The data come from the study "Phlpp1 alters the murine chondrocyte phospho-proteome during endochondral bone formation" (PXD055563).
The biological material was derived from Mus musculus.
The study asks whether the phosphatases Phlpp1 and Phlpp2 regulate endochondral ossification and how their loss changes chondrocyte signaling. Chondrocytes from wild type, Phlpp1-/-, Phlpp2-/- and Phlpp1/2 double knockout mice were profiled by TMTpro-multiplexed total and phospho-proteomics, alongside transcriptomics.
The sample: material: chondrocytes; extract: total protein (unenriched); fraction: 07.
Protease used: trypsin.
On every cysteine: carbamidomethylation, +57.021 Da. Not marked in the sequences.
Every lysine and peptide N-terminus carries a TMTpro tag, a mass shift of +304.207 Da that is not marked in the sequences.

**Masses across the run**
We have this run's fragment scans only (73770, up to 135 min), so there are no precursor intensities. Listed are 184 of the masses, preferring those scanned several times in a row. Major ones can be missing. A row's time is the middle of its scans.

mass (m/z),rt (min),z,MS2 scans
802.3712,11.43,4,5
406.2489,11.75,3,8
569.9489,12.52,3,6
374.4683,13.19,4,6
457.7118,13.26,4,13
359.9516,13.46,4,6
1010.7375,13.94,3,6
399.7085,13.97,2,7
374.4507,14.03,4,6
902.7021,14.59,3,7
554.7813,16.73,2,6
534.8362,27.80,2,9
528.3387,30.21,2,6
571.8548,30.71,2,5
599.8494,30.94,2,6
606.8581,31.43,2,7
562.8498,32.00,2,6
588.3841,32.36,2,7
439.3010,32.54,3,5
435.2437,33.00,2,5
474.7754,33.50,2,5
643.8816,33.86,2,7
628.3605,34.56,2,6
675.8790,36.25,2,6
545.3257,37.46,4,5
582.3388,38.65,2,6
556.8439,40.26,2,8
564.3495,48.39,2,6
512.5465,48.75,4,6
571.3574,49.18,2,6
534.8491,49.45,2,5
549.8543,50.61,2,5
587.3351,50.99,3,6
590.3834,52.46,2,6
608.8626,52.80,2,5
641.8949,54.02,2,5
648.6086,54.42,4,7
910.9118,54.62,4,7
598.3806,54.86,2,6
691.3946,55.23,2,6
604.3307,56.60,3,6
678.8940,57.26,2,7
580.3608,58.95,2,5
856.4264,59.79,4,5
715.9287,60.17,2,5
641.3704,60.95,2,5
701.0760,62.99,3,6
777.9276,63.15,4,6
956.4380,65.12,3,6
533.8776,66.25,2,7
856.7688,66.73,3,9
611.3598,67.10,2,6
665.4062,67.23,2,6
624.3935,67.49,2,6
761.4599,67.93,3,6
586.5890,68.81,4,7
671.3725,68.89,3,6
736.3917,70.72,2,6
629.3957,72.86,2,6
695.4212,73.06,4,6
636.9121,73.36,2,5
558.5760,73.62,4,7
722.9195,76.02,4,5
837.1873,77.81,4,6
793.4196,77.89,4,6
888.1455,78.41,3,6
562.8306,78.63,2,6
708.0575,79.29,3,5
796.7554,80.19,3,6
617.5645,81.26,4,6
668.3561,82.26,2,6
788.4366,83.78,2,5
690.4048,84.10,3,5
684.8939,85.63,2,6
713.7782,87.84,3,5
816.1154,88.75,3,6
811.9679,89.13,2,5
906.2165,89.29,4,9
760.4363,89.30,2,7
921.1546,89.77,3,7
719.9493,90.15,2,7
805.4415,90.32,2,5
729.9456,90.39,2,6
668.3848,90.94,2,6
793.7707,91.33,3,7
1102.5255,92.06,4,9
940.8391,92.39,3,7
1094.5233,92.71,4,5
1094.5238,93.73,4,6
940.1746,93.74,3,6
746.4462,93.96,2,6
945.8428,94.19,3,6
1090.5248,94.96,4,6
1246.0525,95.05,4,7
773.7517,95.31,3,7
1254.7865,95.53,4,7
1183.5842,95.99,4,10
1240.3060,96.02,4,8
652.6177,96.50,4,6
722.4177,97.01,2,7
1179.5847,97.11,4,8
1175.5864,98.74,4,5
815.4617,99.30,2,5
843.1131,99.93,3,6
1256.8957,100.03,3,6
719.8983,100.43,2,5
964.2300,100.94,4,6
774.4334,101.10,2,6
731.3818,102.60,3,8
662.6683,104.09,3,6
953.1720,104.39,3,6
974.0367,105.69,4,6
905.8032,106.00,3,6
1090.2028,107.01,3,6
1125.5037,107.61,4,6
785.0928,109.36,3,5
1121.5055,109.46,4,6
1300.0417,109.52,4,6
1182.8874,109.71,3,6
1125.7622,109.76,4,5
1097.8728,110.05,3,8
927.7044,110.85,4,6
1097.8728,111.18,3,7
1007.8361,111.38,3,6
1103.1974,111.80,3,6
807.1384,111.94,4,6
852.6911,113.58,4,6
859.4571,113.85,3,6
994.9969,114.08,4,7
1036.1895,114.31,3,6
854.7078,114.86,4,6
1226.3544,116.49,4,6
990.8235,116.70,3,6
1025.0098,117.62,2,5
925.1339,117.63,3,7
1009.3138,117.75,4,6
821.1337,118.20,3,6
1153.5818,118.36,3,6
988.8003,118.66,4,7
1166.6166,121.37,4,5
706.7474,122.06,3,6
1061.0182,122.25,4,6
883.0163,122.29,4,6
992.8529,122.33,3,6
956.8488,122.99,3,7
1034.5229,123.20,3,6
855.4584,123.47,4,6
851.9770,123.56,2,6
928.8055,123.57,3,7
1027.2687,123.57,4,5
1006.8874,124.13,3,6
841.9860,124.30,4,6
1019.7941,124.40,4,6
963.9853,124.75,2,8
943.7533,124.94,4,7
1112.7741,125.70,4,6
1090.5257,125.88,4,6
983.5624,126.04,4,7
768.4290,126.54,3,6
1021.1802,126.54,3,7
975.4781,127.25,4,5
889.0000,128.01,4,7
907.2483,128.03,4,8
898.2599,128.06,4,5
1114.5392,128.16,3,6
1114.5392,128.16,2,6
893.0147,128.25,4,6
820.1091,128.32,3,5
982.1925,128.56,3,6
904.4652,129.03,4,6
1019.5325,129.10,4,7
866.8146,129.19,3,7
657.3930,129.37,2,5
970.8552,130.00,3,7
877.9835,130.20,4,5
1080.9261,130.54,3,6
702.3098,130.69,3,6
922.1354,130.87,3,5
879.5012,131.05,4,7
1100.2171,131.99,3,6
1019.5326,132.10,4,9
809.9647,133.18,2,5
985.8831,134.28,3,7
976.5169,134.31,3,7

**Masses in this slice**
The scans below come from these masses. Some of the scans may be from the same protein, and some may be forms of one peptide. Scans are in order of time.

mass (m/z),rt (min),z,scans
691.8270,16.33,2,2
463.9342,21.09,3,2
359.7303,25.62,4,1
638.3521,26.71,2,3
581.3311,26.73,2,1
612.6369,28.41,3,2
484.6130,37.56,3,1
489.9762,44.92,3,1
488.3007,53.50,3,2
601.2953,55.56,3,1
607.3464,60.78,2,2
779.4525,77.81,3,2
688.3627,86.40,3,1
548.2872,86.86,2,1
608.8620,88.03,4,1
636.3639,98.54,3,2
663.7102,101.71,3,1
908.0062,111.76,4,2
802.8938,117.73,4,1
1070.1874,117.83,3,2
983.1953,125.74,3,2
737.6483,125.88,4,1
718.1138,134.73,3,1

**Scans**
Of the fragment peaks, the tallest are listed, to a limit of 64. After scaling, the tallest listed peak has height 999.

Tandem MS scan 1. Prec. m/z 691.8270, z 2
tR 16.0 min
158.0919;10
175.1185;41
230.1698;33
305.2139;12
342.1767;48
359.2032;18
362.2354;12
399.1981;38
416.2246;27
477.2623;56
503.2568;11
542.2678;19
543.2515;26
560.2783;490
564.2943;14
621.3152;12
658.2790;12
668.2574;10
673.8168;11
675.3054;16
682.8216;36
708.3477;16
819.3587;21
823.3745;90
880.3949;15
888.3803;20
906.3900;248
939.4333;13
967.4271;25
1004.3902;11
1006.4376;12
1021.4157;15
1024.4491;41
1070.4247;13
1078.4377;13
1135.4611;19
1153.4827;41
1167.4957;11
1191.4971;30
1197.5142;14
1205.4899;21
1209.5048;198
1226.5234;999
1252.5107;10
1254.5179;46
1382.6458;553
Call: GDSGSDGSGPSR [99%]
Protein: Ubiquitin carboxyl-terminal hydrolase 24 (Usp24, B1AY13)
Assigned peaks: 175.1185 y1 | 359.2032 y3 | 416.2246 y4 | 503.2568 y5 | 560.2783 y6 | 675.3054 y7 | 819.3587 y9 | 906.3900 y10 | 1021.4157 y11 | 362.2354 b1 | 477.2623 b2 | 564.2943 b3 | 621.3152 b4 | 708.3477 b5 | 823.3745 b6 | 880.3949 b7 | 967.4271 b8 | 1024.4491 b9 | 158.0919 y1-NH3 | 342.1767 y3-NH3 | 399.1981 y4-NH3 | 542.2678 y6-H2O | 543.2515 y6-NH3 | 658.2790 y7-NH3 | 888.3803 y10-H2O | 1004.3902 y11-NH3 | 1006.4376 b9-H2O | 939.4333 a8 | 682.8216 parent-H2O 2+ | 1382.6458 parent | 305.2139 cleaved tag

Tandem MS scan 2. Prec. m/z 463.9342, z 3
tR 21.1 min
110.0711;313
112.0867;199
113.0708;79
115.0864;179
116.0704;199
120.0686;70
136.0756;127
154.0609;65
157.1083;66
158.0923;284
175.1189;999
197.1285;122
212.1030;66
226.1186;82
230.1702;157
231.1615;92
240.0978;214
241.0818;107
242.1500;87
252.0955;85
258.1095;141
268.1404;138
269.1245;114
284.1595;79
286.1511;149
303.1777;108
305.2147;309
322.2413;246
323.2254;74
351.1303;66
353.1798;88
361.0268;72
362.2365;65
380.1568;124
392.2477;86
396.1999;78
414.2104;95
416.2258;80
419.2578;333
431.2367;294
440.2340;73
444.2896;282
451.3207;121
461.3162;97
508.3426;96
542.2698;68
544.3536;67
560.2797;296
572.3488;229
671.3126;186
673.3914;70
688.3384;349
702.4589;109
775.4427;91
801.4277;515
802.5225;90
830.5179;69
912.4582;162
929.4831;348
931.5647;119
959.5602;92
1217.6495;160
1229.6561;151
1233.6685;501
Call: RQLQEQQR [99%]
Protein: Protein enabled homolog (Enah, Q03173)
Assigned peaks: 175.1189 y1 | 303.1777 y2 | 431.2367 y3 | 560.2797 y4 | 688.3384 y5 | 801.4277 y6 | 929.4831 y7 | 461.3162 b1 | 231.1615 b1 2+ | 702.4589 b3 | 830.5179 b4 | 959.5602 b5 | 157.1083 y1-H2O | 158.0923 y1-NH3 | 286.1511 y2-NH3 | 414.2104 y3-NH3 | 542.2698 y4-H2O | 671.3126 y5-NH3 | 912.4582 y7-NH3 | 572.3488 b2-NH3 | 802.5225 a4 | 931.5647 a5 | 240.0978 internal QE-H2O | 242.1500 internal QL | 258.1095 internal QE | 112.0867 R-NH3 immonium | 305.2147 cleaved tag

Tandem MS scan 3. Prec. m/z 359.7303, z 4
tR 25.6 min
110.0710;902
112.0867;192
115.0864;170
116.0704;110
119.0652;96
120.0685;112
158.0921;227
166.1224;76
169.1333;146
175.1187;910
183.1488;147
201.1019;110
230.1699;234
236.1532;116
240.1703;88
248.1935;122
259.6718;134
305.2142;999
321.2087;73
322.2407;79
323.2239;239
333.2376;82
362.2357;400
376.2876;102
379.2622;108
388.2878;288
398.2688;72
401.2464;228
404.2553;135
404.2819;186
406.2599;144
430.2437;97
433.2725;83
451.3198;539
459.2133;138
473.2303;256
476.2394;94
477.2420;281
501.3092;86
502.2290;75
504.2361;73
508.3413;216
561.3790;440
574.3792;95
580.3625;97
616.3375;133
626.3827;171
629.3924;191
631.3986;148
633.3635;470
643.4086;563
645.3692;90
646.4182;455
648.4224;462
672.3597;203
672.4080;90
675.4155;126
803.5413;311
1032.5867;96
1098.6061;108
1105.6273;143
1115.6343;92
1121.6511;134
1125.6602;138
Call: GRDPVKR [65%]
Protein: Eukaryotic translation initiation factor 4 gamma 1 (Eif4g1, Q6NZJ6), if the peptide is right
Assigned peaks: 175.1187 y1 | 803.5413 y4 | 362.2357 b1 | 259.6718 b2 2+ | 633.3635 b3 | 631.3986 b6 2+ | 158.0921 y1-NH3 | 501.3092 b2-NH3 | 616.3375 b3-NH3 | 112.0867 R-NH3 immonium | 305.2142 cleaved tag

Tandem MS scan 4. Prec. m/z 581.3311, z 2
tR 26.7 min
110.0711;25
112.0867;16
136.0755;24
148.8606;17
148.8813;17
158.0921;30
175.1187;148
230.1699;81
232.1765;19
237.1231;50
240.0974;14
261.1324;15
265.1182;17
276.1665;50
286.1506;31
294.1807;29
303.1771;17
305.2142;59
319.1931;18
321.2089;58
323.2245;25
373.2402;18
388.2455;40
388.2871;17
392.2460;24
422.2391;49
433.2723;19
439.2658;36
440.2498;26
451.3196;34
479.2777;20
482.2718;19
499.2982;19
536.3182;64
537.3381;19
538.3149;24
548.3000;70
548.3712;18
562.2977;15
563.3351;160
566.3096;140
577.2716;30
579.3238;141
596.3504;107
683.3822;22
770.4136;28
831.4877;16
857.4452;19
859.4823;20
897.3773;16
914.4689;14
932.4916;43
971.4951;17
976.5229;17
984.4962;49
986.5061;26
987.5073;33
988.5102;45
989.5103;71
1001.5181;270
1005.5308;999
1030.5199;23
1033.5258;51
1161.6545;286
Call: SSSPPVQR [99%]
Protein: Inactive tyrosine-protein kinase transmembrane receptor ROR1 (Ror1, Q9Z139)
Assigned peaks: 175.1187 y1 | 303.1771 y2 | 499.2982 y4 | 596.3504 y5 | 683.3822 y6 | 770.4136 y7 | 392.2460 b1 | 479.2777 b2 | 566.3096 b3 | 859.4823 b6 | 158.0921 y1-NH3 | 286.1506 y2-NH3 | 482.2718 y4-NH3 | 579.3238 y5-NH3 | 548.3000 b3-H2O | 538.3149 a3 | 831.4877 a6 | 1161.6545 parent | 294.1807 internal PPV | 422.2391 internal PPVQ | 112.0867 R-NH3 immonium | 305.2142 cleaved tag

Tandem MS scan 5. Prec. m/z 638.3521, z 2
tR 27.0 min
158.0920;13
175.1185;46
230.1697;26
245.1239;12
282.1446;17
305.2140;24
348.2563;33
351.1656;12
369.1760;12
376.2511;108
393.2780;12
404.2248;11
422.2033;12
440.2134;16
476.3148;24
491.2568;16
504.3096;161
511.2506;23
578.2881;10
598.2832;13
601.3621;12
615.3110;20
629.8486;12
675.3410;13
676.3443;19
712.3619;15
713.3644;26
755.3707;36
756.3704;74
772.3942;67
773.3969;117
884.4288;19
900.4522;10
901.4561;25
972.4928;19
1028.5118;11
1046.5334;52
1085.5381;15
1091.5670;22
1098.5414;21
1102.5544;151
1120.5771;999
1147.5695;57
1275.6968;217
Call: AQPPSSAASR [99%]
Protein: Eukaryotic translation initiation factor 4 gamma 1 (Eif4g1, Q6NZJ6)
Assigned peaks: 175.1185 y1 | 404.2248 y4 | 491.2568 y5 | 578.2881 y6 | 675.3410 y7 | 772.3942 y8 | 900.4522 y9 | 376.2511 b1 | 504.3096 b2 | 601.3621 b3 | 158.0920 y1-NH3 | 245.1239 y2-NH3 | 755.3707 y8-NH3 | 348.2563 a1 | 476.3148 a2 | 1275.6968 parent | 282.1446 internal PPS | 369.1760 internal PPSS | 440.2134 internal PPSSA | 511.2506 internal PPSSAA | 305.2140 cleaved tag

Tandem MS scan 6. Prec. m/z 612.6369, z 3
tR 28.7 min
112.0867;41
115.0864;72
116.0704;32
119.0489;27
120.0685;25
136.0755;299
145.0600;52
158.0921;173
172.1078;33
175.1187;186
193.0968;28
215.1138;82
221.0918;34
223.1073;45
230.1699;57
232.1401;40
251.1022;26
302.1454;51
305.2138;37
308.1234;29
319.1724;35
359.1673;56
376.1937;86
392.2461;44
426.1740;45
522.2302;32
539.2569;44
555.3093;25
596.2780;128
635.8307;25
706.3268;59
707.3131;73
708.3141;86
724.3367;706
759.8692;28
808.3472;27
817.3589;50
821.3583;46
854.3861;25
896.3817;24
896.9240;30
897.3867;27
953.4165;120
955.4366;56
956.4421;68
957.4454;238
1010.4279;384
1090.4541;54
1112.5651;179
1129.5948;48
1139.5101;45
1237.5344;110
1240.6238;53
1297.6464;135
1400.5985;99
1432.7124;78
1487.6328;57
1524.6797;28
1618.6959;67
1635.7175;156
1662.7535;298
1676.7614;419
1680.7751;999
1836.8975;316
Call: none found

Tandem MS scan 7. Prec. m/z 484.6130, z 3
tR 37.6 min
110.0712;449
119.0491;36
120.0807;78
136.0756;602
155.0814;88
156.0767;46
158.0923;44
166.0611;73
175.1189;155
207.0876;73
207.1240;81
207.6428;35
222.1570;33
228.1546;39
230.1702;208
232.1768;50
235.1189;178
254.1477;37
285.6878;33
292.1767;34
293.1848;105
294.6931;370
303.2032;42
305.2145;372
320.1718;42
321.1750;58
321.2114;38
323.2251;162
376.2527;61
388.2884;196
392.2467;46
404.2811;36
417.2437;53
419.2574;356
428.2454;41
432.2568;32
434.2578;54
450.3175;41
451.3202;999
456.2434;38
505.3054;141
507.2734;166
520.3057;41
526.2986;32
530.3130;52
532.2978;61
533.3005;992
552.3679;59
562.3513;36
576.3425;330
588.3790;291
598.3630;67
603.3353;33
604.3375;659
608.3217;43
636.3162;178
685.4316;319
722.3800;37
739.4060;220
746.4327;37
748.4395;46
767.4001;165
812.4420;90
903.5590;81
Call: NNAYPHK [98%]
Protein: NHL repeat-containing protein 2 (Nhlrc2, Q8BZW8)
Assigned peaks: 451.3202 y1 | 588.3790 y2 | 294.6931 y2 2+ | 685.4316 y3 | 419.2574 b1 | 533.3005 b2 | 604.3375 b3 | 767.4001 b4 | 505.3054 a2 | 576.3425 a3 | 739.4060 a4 | 207.1240 internal PH-CO | 235.1189 internal PH | 110.0712 H immonium | 136.0756 Y immonium | 305.2145 cleaved tag

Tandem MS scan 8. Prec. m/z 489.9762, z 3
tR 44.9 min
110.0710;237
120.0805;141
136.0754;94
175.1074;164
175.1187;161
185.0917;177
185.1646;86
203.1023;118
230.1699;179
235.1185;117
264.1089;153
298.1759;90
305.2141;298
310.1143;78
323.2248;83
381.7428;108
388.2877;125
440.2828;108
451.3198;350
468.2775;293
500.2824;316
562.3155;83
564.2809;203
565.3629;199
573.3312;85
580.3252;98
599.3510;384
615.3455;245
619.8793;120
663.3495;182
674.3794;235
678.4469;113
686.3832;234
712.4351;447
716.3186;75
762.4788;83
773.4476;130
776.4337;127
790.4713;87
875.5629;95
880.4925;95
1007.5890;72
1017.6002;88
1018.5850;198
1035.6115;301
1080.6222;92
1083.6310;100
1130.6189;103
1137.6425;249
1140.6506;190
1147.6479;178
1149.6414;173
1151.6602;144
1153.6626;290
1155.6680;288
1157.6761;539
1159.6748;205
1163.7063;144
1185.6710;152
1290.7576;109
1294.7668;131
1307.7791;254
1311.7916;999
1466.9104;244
Call: RETVINK [90%]
Protein: Cation-independent mannose-6-phosphate receptor (Igf2r, Q07113)
Assigned peaks: 451.3198 y1 | 565.3629 y2 | 678.4469 y3 | 790.4713 b4 | 1017.6002 b6 | 573.3312 b2-NH3 | 674.3794 b3-NH3 | 773.4476 b4-NH3 | 762.4788 a4 | 305.2141 cleaved tag

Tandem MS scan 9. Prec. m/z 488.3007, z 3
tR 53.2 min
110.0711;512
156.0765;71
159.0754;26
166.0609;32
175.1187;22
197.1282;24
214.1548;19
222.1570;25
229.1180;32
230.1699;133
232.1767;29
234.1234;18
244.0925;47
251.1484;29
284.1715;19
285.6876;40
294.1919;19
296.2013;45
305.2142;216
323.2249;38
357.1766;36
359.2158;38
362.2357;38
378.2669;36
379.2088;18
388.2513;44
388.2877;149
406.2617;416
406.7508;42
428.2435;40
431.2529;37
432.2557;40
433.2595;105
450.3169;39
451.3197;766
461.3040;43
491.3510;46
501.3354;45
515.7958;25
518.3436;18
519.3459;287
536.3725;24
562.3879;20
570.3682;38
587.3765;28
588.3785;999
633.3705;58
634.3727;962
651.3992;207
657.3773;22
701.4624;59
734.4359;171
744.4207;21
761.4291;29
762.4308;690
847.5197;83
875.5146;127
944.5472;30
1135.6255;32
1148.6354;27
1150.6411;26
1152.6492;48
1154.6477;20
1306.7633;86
Call: TIDQIHK [99%]
Protein: Eukaryotic translation initiation factor 4 gamma 1 (Eif4g1, Q6NZJ6)
Assigned peaks: 451.3197 y1 | 588.3785 y2 | 701.4624 y3 | 944.5472 y5 | 406.2617 b1 | 519.3459 b2 | 634.3727 b3 | 762.4308 b4 | 875.5146 b5 | 570.3682 y2-H2O | 406.7508 y4-NH3 2+ | 501.3354 b2-H2O | 744.4207 b4-H2O | 378.2669 a1 | 491.3510 a2 | 734.4359 a4 | 847.5197 a5 | 229.1180 internal ID | 244.0925 internal DQ | 251.1484 internal IH | 357.1766 internal IDQ | 379.2088 internal QIH | 110.0711 H immonium | 305.2142 cleaved tag

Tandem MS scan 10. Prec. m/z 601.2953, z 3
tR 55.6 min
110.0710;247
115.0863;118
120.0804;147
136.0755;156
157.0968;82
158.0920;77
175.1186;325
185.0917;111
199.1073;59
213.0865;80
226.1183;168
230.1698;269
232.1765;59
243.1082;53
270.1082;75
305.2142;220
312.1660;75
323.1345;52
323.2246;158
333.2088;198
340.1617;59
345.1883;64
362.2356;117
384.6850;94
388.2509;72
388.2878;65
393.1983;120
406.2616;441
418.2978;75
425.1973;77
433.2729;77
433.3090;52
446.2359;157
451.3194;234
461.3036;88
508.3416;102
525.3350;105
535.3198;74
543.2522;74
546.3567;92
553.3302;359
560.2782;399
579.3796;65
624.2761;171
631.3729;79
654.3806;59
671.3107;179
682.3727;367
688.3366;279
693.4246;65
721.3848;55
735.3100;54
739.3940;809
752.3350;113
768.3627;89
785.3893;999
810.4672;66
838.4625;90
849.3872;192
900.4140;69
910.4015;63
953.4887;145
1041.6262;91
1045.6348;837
Call: TFEGVDPQNTSM[+15.9949]R [99%]
Protein: Rab GDP dissociation inhibitor alpha (Gdi1, P50396)
Assigned peaks: 175.1186 y1 | 624.2761 y5 | 752.3350 y6 | 849.3872 y7 | 425.1973 y7 2+ | 406.2616 b1 | 553.3302 b2 | 682.3727 b3 | 739.3940 b4 | 838.4625 b5 | 953.4887 b6 | 158.0920 y1-NH3 | 345.1883 y3-CH4SO | 446.2359 y4-CH4SO | 560.2782 y5-CH4SO | 688.3366 y6-CH4SO | 735.3100 y6-NH3 | 785.3893 y7-CH4SO | 393.1983 y7-CH4SO 2+ | 900.4140 y8-CH4SO | 535.3198 b2-H2O | 721.3848 b4-H2O | 525.3350 a2 | 654.3806 a3 | 810.4672 a5 | 340.1617 internal PQN | 120.0804 F immonium | 305.2142 cleaved tag

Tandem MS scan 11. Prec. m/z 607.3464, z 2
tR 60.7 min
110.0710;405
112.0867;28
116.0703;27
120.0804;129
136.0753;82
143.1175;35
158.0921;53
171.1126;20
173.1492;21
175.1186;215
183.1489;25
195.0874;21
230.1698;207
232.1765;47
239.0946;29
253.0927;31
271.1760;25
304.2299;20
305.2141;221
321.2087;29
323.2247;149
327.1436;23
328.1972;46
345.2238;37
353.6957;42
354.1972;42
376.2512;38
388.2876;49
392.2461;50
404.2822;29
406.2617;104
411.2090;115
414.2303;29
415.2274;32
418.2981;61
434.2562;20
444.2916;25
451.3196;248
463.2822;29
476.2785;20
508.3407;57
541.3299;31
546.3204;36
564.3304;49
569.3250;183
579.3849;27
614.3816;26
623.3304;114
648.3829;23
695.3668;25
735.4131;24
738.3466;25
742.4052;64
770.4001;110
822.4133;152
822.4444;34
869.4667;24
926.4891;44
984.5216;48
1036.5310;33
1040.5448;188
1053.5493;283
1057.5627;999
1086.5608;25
Call: SSSGFVGLR [99%]
Protein: Ubiquitin carboxyl-terminal hydrolase 24 (Usp24, B1AY13)
Assigned peaks: 175.1186 y1 | 345.2238 y3 | 444.2916 y4 | 648.3829 y6 | 735.4131 y7 | 822.4444 y8 | 392.2461 b1 | 623.3304 b4 | 770.4001 b5 | 869.4667 b6 | 926.4891 b7 | 158.0921 y1-NH3 | 271.1760 y2-NH3 | 328.1972 y3-NH3 | 742.4052 a5 | 112.0867 R-NH3 immonium | 120.0804 F immonium | 305.2141 cleaved tag

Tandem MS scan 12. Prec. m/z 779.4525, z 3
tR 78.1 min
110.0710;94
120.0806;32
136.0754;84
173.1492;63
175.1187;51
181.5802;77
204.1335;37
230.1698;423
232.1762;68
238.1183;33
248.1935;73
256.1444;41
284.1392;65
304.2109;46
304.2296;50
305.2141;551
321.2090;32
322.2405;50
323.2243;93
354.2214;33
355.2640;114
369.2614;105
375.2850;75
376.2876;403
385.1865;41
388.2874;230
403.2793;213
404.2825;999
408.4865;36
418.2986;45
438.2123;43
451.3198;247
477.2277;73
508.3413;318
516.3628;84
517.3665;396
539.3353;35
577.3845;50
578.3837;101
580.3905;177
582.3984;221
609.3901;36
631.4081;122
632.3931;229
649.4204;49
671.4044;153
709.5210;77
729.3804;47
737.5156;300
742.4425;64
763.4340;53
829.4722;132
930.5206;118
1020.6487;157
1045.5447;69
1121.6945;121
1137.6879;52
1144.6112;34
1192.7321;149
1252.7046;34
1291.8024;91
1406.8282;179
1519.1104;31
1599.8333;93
Call: KPWTAVDTSAYGK [99%]
Protein: Cation-independent mannose-6-phosphate receptor (Igf2r, Q07113)
Assigned peaks: 451.3198 y1 | 508.3413 y2 | 671.4044 y3 | 742.4425 y4 | 829.4722 y5 | 930.5206 y6 | 1045.5447 y7 | 1144.6112 y8 | 1599.8333 y12 | 737.5156 b1 | 369.2614 b1 2+ | 1020.6487 b3 | 1121.6945 b4 | 1192.7321 b5 | 1291.8024 b6 | 1406.8282 b7 | 709.5210 a1 | 385.1865 internal PWT | 136.0754 Y immonium | 305.2141 cleaved tag

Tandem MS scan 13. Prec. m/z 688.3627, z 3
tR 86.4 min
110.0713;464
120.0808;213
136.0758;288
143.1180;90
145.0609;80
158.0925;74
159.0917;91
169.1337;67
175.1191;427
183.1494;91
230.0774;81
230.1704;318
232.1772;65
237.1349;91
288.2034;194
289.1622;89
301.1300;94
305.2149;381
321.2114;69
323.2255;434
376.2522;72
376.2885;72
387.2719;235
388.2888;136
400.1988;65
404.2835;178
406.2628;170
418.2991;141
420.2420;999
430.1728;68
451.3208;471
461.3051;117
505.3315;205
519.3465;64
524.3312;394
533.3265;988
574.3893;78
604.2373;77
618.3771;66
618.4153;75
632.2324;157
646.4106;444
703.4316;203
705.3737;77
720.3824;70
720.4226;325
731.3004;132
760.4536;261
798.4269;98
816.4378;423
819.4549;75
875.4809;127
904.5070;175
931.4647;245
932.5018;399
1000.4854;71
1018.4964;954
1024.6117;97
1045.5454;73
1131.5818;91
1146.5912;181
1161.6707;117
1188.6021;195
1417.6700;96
Call: DILGGN[+0.9840]GISDEYHVIR [99%]
Protein: Glutaryl-CoA dehydrogenase, mitochondrial (Gcdh, Q60759)
Assigned peaks: 175.1191 y1 | 288.2034 y2 | 387.2719 y3 | 524.3312 y4 | 816.4378 y6 | 931.4647 y7 | 1018.4964 y8 | 1131.5818 y9 | 1188.6021 y10 | 1417.6700 y13 | 420.2420 b1 | 533.3265 b2 | 646.4106 b3 | 703.4316 b4 | 760.4536 b5 | 875.4809 b6 | 932.5018 b7 | 158.0925 y1-NH3 | 798.4269 y6-H2O | 1000.4854 y8-H2O | 505.3315 a2 | 618.4153 a3 | 904.5070 a7 | 230.0774 internal GGN[+0.9840] | 237.1349 internal HV | 301.1300 internal YH | 400.1988 internal YHV | 430.1728 internal EYH | 110.0713 H immonium | 136.0758 Y immonium | 305.2149 cleaved tag

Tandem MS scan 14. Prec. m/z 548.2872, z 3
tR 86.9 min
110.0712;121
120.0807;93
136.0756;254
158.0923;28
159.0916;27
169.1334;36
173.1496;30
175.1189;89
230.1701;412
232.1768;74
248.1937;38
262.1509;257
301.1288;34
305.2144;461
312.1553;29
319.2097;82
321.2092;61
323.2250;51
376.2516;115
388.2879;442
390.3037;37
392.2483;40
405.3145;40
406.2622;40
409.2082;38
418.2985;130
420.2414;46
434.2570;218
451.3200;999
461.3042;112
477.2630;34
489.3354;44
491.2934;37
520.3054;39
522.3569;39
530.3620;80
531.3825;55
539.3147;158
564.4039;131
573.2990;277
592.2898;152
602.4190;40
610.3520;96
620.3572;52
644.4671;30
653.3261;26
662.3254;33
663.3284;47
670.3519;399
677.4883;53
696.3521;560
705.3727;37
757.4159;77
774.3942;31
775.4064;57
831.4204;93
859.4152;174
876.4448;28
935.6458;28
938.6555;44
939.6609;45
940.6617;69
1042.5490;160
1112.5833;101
Call: EFDYLPPVDSR via the M+1 peak [99%]
Protein: Ubiquitin carboxyl-terminal hydrolase 24 (Usp24, B1AY13)
Assigned peaks: 175.1189 y1 | 262.1509 y2 | 573.2990 y5 | 670.3519 y6 | 434.2570 b1 | 696.3521 b3 | 859.4152 b4 | 158.0923 y1-NH3 | 653.3261 y6-NH3 | 406.2622 a1 | 831.4204 a4 | 312.1553 internal PVD | 409.2082 internal PPVD | 120.0807 F immonium | 136.0756 Y immonium | 305.2144 cleaved tag

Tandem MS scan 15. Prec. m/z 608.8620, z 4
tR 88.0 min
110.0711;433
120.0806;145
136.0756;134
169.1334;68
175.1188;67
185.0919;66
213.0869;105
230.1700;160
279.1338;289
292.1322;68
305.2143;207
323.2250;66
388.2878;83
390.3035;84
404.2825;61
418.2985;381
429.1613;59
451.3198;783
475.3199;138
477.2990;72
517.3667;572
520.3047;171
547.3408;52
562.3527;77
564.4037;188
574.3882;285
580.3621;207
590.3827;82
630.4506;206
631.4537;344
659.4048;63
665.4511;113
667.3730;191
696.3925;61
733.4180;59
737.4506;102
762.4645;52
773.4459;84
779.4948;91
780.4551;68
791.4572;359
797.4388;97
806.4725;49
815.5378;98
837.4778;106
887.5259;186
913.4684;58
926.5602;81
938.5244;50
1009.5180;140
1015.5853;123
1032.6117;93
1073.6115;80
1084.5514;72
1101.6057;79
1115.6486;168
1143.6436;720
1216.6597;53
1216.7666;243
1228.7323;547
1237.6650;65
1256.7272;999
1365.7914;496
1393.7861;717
Call: TLRPDQQLHIFNTLK [98%]
Protein: Phosphatidate cytidylyltransferase 2 (Cds2, Q99L43)
Assigned peaks: 451.3198 y1 | 564.4037 y2 | 665.4511 y3 | 779.4948 y4 | 926.5602 y5 | 887.5259 b5 | 1015.5853 b6 | 1143.6436 b7 | 1256.7272 b8 | 1393.7861 b9 | 762.4645 y4-NH3 | 1115.6486 a7 | 1228.7323 a8 | 1365.7914 a9 | 110.0711 H immonium | 120.0806 F immonium | 305.2143 cleaved tag

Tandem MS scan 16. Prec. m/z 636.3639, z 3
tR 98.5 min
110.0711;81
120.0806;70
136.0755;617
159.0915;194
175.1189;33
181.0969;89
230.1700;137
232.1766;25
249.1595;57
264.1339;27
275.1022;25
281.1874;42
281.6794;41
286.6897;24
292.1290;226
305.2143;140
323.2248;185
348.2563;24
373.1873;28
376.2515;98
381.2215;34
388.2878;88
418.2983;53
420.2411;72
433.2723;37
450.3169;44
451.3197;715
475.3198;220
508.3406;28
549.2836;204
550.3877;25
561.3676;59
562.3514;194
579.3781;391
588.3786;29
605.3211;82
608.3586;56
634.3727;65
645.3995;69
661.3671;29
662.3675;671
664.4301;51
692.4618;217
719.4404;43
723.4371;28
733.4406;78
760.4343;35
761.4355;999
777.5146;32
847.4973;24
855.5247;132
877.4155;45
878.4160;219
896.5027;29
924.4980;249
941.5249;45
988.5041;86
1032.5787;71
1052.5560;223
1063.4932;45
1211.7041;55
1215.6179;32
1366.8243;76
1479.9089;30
Call: DELVYQYLQK [99%]
Protein: NHL repeat-containing protein 2 (Nhlrc2, Q8BZW8)
Assigned peaks: 451.3197 y1 | 579.3781 y2 | 692.4618 y3 | 855.5247 y4 | 420.2411 b1 | 549.2836 b2 | 662.3675 b3 | 761.4355 b4 | 924.4980 b5 | 1052.5560 b6 | 1215.6179 b7 | 561.3676 y2-H2O | 562.3514 y2-NH3 | 281.6794 y2-NH3 2+ | 634.3727 a3 | 733.4406 a4 | 896.5027 a5 | 264.1339 internal YQ-CO | 292.1290 internal YQ | 136.0755 Y immonium | 305.2143 cleaved tag

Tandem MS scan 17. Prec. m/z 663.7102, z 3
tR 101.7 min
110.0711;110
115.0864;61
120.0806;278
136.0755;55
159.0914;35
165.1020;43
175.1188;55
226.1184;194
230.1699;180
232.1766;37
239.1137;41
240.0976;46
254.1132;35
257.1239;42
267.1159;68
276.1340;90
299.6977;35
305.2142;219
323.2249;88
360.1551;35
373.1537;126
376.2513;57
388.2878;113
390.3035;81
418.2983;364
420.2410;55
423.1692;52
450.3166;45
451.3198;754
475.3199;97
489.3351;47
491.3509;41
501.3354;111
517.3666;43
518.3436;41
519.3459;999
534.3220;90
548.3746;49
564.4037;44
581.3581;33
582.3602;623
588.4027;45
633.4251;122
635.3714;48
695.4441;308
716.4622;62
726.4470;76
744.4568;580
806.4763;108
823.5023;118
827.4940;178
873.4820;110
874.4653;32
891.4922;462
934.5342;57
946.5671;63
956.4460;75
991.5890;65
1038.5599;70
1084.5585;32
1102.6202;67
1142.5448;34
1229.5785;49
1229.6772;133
Call: LTPQM[+15.9949]FQQLMK [99%]
Protein: Eukaryotic translation initiation factor 4 gamma 1 (Eif4g1, Q6NZJ6)
Assigned peaks: 451.3198 y1 | 582.3602 y2 | 695.4441 y3 | 823.5023 y4 | 418.2983 b1 | 519.3459 b2 | 744.4568 b4 | 891.4922 b5 | 1038.5599 b6 | 806.4763 y4-NH3 | 934.5342 y5-NH3 | 501.3354 b2-H2O | 726.4470 b4-H2O | 827.4940 b5-CH4SO | 873.4820 b5-H2O | 874.4653 b5-NH3 | 1102.6202 b7-CH4SO | 390.3035 a1 | 491.3509 a2 | 588.4027 a3 | 716.4622 a4 | 226.1184 internal PQ | 257.1239 internal QQ | 276.1340 internal FQ | 373.1537 internal PQM[+15.9949] | 423.1692 internal QM[+15.9949]F | 120.0806 F immonium | 305.2142 cleaved tag

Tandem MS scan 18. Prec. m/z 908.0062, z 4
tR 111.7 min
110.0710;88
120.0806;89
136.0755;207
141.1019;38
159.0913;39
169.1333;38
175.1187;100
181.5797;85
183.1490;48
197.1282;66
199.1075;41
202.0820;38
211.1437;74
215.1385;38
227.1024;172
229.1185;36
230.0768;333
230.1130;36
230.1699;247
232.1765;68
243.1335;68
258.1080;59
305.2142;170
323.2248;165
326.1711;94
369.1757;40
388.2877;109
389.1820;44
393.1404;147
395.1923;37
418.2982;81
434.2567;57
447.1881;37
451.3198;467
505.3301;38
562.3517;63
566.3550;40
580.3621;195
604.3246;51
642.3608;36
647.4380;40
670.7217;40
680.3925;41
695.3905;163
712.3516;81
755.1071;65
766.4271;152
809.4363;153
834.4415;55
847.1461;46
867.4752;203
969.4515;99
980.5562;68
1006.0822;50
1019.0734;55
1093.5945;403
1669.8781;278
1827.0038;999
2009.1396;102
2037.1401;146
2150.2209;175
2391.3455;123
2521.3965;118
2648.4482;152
Call: SSRPVFDWKDPLILEEQLTADEK [99%]
Protein: Glutaryl-CoA dehydrogenase, mitochondrial (Gcdh, Q60759)
Assigned peaks: 451.3198 y1 | 580.3621 y2 | 695.3905 y3 | 766.4271 y4 | 867.4752 y5 | 980.5562 y6 | 1093.5945 b7 | 1827.0038 b10 | 2037.1401 b12 | 1019.0734 b12 2+ | 2150.2209 b13 | 755.1071 b14 3+ | 2521.3965 b16 | 562.3517 y2-H2O | 2009.1396 a12 | 169.1333 internal PV-CO | 183.1490 internal PL-CO | 197.1282 internal PV | 211.1437 internal PL | 215.1385 internal LT | 230.1130 internal EQ-CO | 243.1335 internal LE | 258.1080 internal EQ | 326.1711 internal DPL | 566.3550 internal PLILE | 120.0806 F immonium | 159.0913 W immonium | 305.2142 cleaved tag

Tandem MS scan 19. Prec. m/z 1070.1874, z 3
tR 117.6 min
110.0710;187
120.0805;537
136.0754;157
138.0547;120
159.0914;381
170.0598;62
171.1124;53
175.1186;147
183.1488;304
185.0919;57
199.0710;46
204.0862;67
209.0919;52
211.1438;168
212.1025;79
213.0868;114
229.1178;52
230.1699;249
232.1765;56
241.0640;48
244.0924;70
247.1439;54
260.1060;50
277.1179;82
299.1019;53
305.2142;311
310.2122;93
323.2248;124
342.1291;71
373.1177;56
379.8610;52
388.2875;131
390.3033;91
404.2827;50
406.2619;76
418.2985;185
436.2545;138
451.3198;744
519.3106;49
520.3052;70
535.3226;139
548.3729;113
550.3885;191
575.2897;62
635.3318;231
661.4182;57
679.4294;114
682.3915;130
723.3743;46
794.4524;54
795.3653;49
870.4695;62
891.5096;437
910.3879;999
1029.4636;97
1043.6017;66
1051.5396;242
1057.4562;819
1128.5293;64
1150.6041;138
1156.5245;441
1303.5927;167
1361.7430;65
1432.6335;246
Call: TNDCDFVFEWETPIVCPDEVK [99%]
Protein: Cation-independent mannose-6-phosphate receptor (Igf2r, Q07113)
Assigned peaks: 451.3198 y1 | 550.3885 y2 | 679.4294 y3 | 794.4524 y4 | 891.5096 y5 | 1051.5396 y6 | 1150.6041 y7 | 406.2619 b1 | 520.3052 b2 | 635.3318 b3 | 795.3653 b4 | 910.3879 b5 | 1057.4562 b6 | 1156.5245 b7 | 1303.5927 b8 | 1432.6335 b9 | 661.4182 y3-H2O | 1029.4636 a6 | 1128.5293 a7 | 183.1488 internal PI-CO | 185.0919 internal PD-CO | 211.1438 internal PI | 213.0868 internal PD | 229.1178 internal EV | 247.1439 internal FV | 260.1060 internal VC | 277.1179 internal FE | 310.2122 internal PIV | 342.1291 internal PDE | 373.1177 internal CPD | 120.0805 F immonium | 159.0914 W immonium | 305.2142 cleaved tag

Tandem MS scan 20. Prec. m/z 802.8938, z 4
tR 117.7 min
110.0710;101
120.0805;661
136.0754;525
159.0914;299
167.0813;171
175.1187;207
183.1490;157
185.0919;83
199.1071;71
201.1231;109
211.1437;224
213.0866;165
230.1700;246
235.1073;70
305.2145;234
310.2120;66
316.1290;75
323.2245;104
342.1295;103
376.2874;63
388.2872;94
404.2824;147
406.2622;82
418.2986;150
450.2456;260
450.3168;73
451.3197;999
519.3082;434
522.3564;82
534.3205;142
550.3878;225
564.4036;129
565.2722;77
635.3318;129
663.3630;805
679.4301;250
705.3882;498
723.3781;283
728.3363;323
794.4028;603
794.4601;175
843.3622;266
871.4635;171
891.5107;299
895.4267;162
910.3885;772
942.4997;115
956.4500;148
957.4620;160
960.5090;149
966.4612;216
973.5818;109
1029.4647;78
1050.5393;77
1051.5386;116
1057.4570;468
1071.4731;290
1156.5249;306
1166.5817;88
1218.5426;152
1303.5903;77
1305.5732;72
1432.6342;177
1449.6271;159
Same neutral mass as scan 19, in a different charge state and at about the same time. Shared peaks include scan 19's b8, b9, y1, y2, y3, y4, y5 and y6.
Call: TNDCDFVFEWETPIVCPDEVK [99%]
Protein: Cation-independent mannose-6-phosphate receptor (Igf2r, Q07113)
Assigned peaks: 451.3197 y1 | 550.3878 y2 | 679.4301 y3 | 794.4601 y4 | 891.5107 y5 | 1051.5386 y6 | 406.2622 b1 | 635.3318 b3 | 910.3885 b5 | 1057.4570 b6 | 1156.5249 b7 | 1303.5903 b8 | 1432.6342 b9 | 1029.4647 a6 | 310.2120 internal PIV | 342.1295 internal PDE | 120.0805 F immonium | 159.0914 W immonium | 305.2145 cleaved tag

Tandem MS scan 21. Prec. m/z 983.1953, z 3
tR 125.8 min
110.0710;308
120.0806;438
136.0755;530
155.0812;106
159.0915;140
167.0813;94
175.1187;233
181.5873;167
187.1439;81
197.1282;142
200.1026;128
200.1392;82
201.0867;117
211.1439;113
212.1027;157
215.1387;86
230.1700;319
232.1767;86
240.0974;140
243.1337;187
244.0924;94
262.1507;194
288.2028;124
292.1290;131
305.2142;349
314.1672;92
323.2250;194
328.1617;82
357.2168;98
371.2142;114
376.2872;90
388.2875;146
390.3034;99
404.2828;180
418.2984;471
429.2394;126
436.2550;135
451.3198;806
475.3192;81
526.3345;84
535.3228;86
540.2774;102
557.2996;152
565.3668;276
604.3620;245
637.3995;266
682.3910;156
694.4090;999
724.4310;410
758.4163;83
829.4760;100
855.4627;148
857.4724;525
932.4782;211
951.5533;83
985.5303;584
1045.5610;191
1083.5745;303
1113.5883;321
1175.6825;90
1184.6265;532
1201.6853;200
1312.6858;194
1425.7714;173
Call: LFEYQQAQLEAEIENLSWK [99%]
Protein: E3 ubiquitin-protein ligase ARIH2 (Arih2, Q9Z1K6)
Assigned peaks: 451.3198 y1 | 637.3995 y2 | 724.4310 y3 | 951.5533 y5 | 418.2984 b1 | 565.3668 b2 | 694.4090 b3 | 857.4724 b4 | 985.5303 b5 | 1113.5883 b6 | 1184.6265 b7 | 1312.6858 b8 | 1425.7714 b9 | 1175.6825 y7-H2O | 390.3034 a1 | 829.4760 a4 | 200.1026 internal QA | 201.0867 internal EA | 215.1387 internal LE-CO | 243.1337 internal LE | 244.0924 internal EN | 292.1290 internal YQ | 328.1617 internal QQA | 120.0806 F immonium | 136.0755 Y immonium | 159.0915 W immonium | 305.2142 cleaved tag

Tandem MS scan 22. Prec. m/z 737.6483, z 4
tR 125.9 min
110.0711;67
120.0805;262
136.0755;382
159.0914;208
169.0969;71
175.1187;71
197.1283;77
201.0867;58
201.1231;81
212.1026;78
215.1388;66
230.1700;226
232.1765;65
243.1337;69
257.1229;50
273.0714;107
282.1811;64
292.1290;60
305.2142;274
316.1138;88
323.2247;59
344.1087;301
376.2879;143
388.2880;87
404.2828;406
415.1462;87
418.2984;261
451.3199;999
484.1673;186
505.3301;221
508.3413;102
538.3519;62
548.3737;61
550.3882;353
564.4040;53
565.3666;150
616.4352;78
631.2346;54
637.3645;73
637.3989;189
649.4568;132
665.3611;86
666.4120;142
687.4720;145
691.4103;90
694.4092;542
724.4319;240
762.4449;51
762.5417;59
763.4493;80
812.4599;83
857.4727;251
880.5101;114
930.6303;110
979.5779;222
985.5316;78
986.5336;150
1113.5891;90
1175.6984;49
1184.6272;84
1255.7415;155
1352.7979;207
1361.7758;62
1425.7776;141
The same neutral mass as scan 21, at another charge and at about the same time. The peaks in common include scan 21's b4, b5, b6, b7, b9, y1, y2 and y3.
Call: LFEYQQAQLEAEIENLSWK [99%]
Protein: E3 ubiquitin-protein ligase ARIH2 (Arih2, Q9Z1K6)
Assigned peaks: 451.3199 y1 | 637.3989 y2 | 724.4319 y3 | 418.2984 b1 | 565.3666 b2 | 694.4092 b3 | 857.4727 b4 | 985.5316 b5 | 1113.5891 b6 | 1184.6272 b7 | 1425.7776 b9 | 666.4120 a3 | 201.0867 internal EA | 201.1231 internal LS | 215.1388 internal LE-CO | 243.1337 internal LE | 257.1229 internal QQ | 292.1290 internal YQ | 120.0805 F immonium | 136.0755 Y immonium | 159.0914 W immonium | 305.2142 cleaved tag

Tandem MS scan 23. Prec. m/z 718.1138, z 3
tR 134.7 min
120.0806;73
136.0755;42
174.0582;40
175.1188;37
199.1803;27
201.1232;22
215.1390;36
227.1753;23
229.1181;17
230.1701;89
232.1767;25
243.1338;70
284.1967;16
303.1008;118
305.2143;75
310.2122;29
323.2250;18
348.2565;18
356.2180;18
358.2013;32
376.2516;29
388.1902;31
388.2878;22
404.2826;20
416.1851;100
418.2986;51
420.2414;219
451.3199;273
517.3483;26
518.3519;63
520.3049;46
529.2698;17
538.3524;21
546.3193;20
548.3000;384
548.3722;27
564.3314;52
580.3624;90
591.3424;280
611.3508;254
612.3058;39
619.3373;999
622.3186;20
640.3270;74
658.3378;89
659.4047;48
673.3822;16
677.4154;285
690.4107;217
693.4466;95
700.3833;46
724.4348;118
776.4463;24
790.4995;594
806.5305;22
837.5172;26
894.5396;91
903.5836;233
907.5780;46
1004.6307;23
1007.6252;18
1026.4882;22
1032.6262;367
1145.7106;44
Call: ATSLLLEILGLLCK [99%]
Protein: Eukaryotic translation initiation factor 4 gamma 1 (Eif4g1, Q6NZJ6)
Assigned peaks: 451.3199 y1 | 611.3508 y2 | 724.4348 y3 | 837.5172 y4 | 894.5396 y5 | 1007.6252 y6 | 376.2516 b1 | 564.3314 b3 | 677.4154 b4 | 790.4995 b5 | 903.5836 b6 | 1032.6262 b7 | 1145.7106 b8 | 546.3193 b3-H2O | 659.4047 b4-H2O | 348.2565 a1 | 1004.6307 a7 | 284.1967 internal ILG | 356.2180 internal LLE | 305.2143 cleaved tag

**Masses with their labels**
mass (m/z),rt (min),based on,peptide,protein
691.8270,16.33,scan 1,GDSGSDGSGPSR,Usp24
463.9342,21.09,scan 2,RQLQEQQR,Enah
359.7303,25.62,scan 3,GRDPVKR (uncertain),"Eif4g1, if the peptide is right"
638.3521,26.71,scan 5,AQPPSSAASR,Eif4g1
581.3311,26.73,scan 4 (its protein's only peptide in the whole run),SSSPPVQR,Ror1 (rests on one peptide)
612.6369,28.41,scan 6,not assigned,-
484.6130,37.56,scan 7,NNAYPHK,Nhlrc2
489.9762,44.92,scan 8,RETVINK,Igf2r
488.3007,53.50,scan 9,TIDQIHK,Eif4g1
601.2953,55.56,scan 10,TFEGVDPQNTSM[+15.9949]R,Gdi1
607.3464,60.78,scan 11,SSSGFVGLR,Usp24
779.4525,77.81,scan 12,KPWTAVDTSAYGK,Igf2r
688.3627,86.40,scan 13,DILGGN[+0.9840]GISDEYHVIR,Gcdh
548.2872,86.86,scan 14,EFDYLPPVDSR via the M+1 peak,Usp24
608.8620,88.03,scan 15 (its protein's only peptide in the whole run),TLRPDQQLHIFNTLK,Cds2 (rests on one peptide)
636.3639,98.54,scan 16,DELVYQYLQK,Nhlrc2
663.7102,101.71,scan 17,LTPQM[+15.9949]FQQLMK,Eif4g1
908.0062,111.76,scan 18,SSRPVFDWKDPLILEEQLTADEK,Gcdh
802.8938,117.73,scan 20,TNDCDFVFEWETPIVCPDEVK,Igf2r
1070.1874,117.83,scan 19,TNDCDFVFEWETPIVCPDEVK,Igf2r
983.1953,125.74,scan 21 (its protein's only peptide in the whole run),LFEYQQAQLEAEIENLSWK,Arih2 (rests on one peptide)
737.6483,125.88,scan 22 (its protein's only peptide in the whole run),LFEYQQAQLEAEIENLSWK,Arih2 (rests on one peptide)
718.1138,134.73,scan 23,ATSLLLEILGLLCK,Eif4g1

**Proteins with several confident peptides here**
- Scans 1, 11 and 14: 3 peptides of Ubiquitin carboxyl-terminal hydrolase 24 (Usp24, B1AY13). These scans cover residues 71-82 and 1670-1689 of its 2617 residues.
- Scans 5, 9, 17 and 23: 4 peptides of Eukaryotic translation initiation factor 4 gamma 1 (Eif4g1, Q6NZJ6). These scans cover residues 63-72, 775-785, 1005-1011 and 1372-1385 of its 1600 residues. Scan 3 may belong here too.
- Scans 7 and 16: 2 peptides of NHL repeat-containing protein 2 (Nhlrc2, Q8BZW8). These scans cover residues 35-44 and 400-406 of its 725 residues.
- Scans 8, 12, 19 and 20: 3 peptides of Cation-independent mannose-6-phosphate receptor (Igf2r, Q07113). These scans cover residues 1097-1109, 1773-1793 and 2322-2328 of its 2483 residues.
- Scans 13 and 18: 2 peptides of Glutaryl-CoA dehydrogenase, mitochondrial (Gcdh, Q60759). These scans cover residues 43-65 and 387-402 of its 438 residues.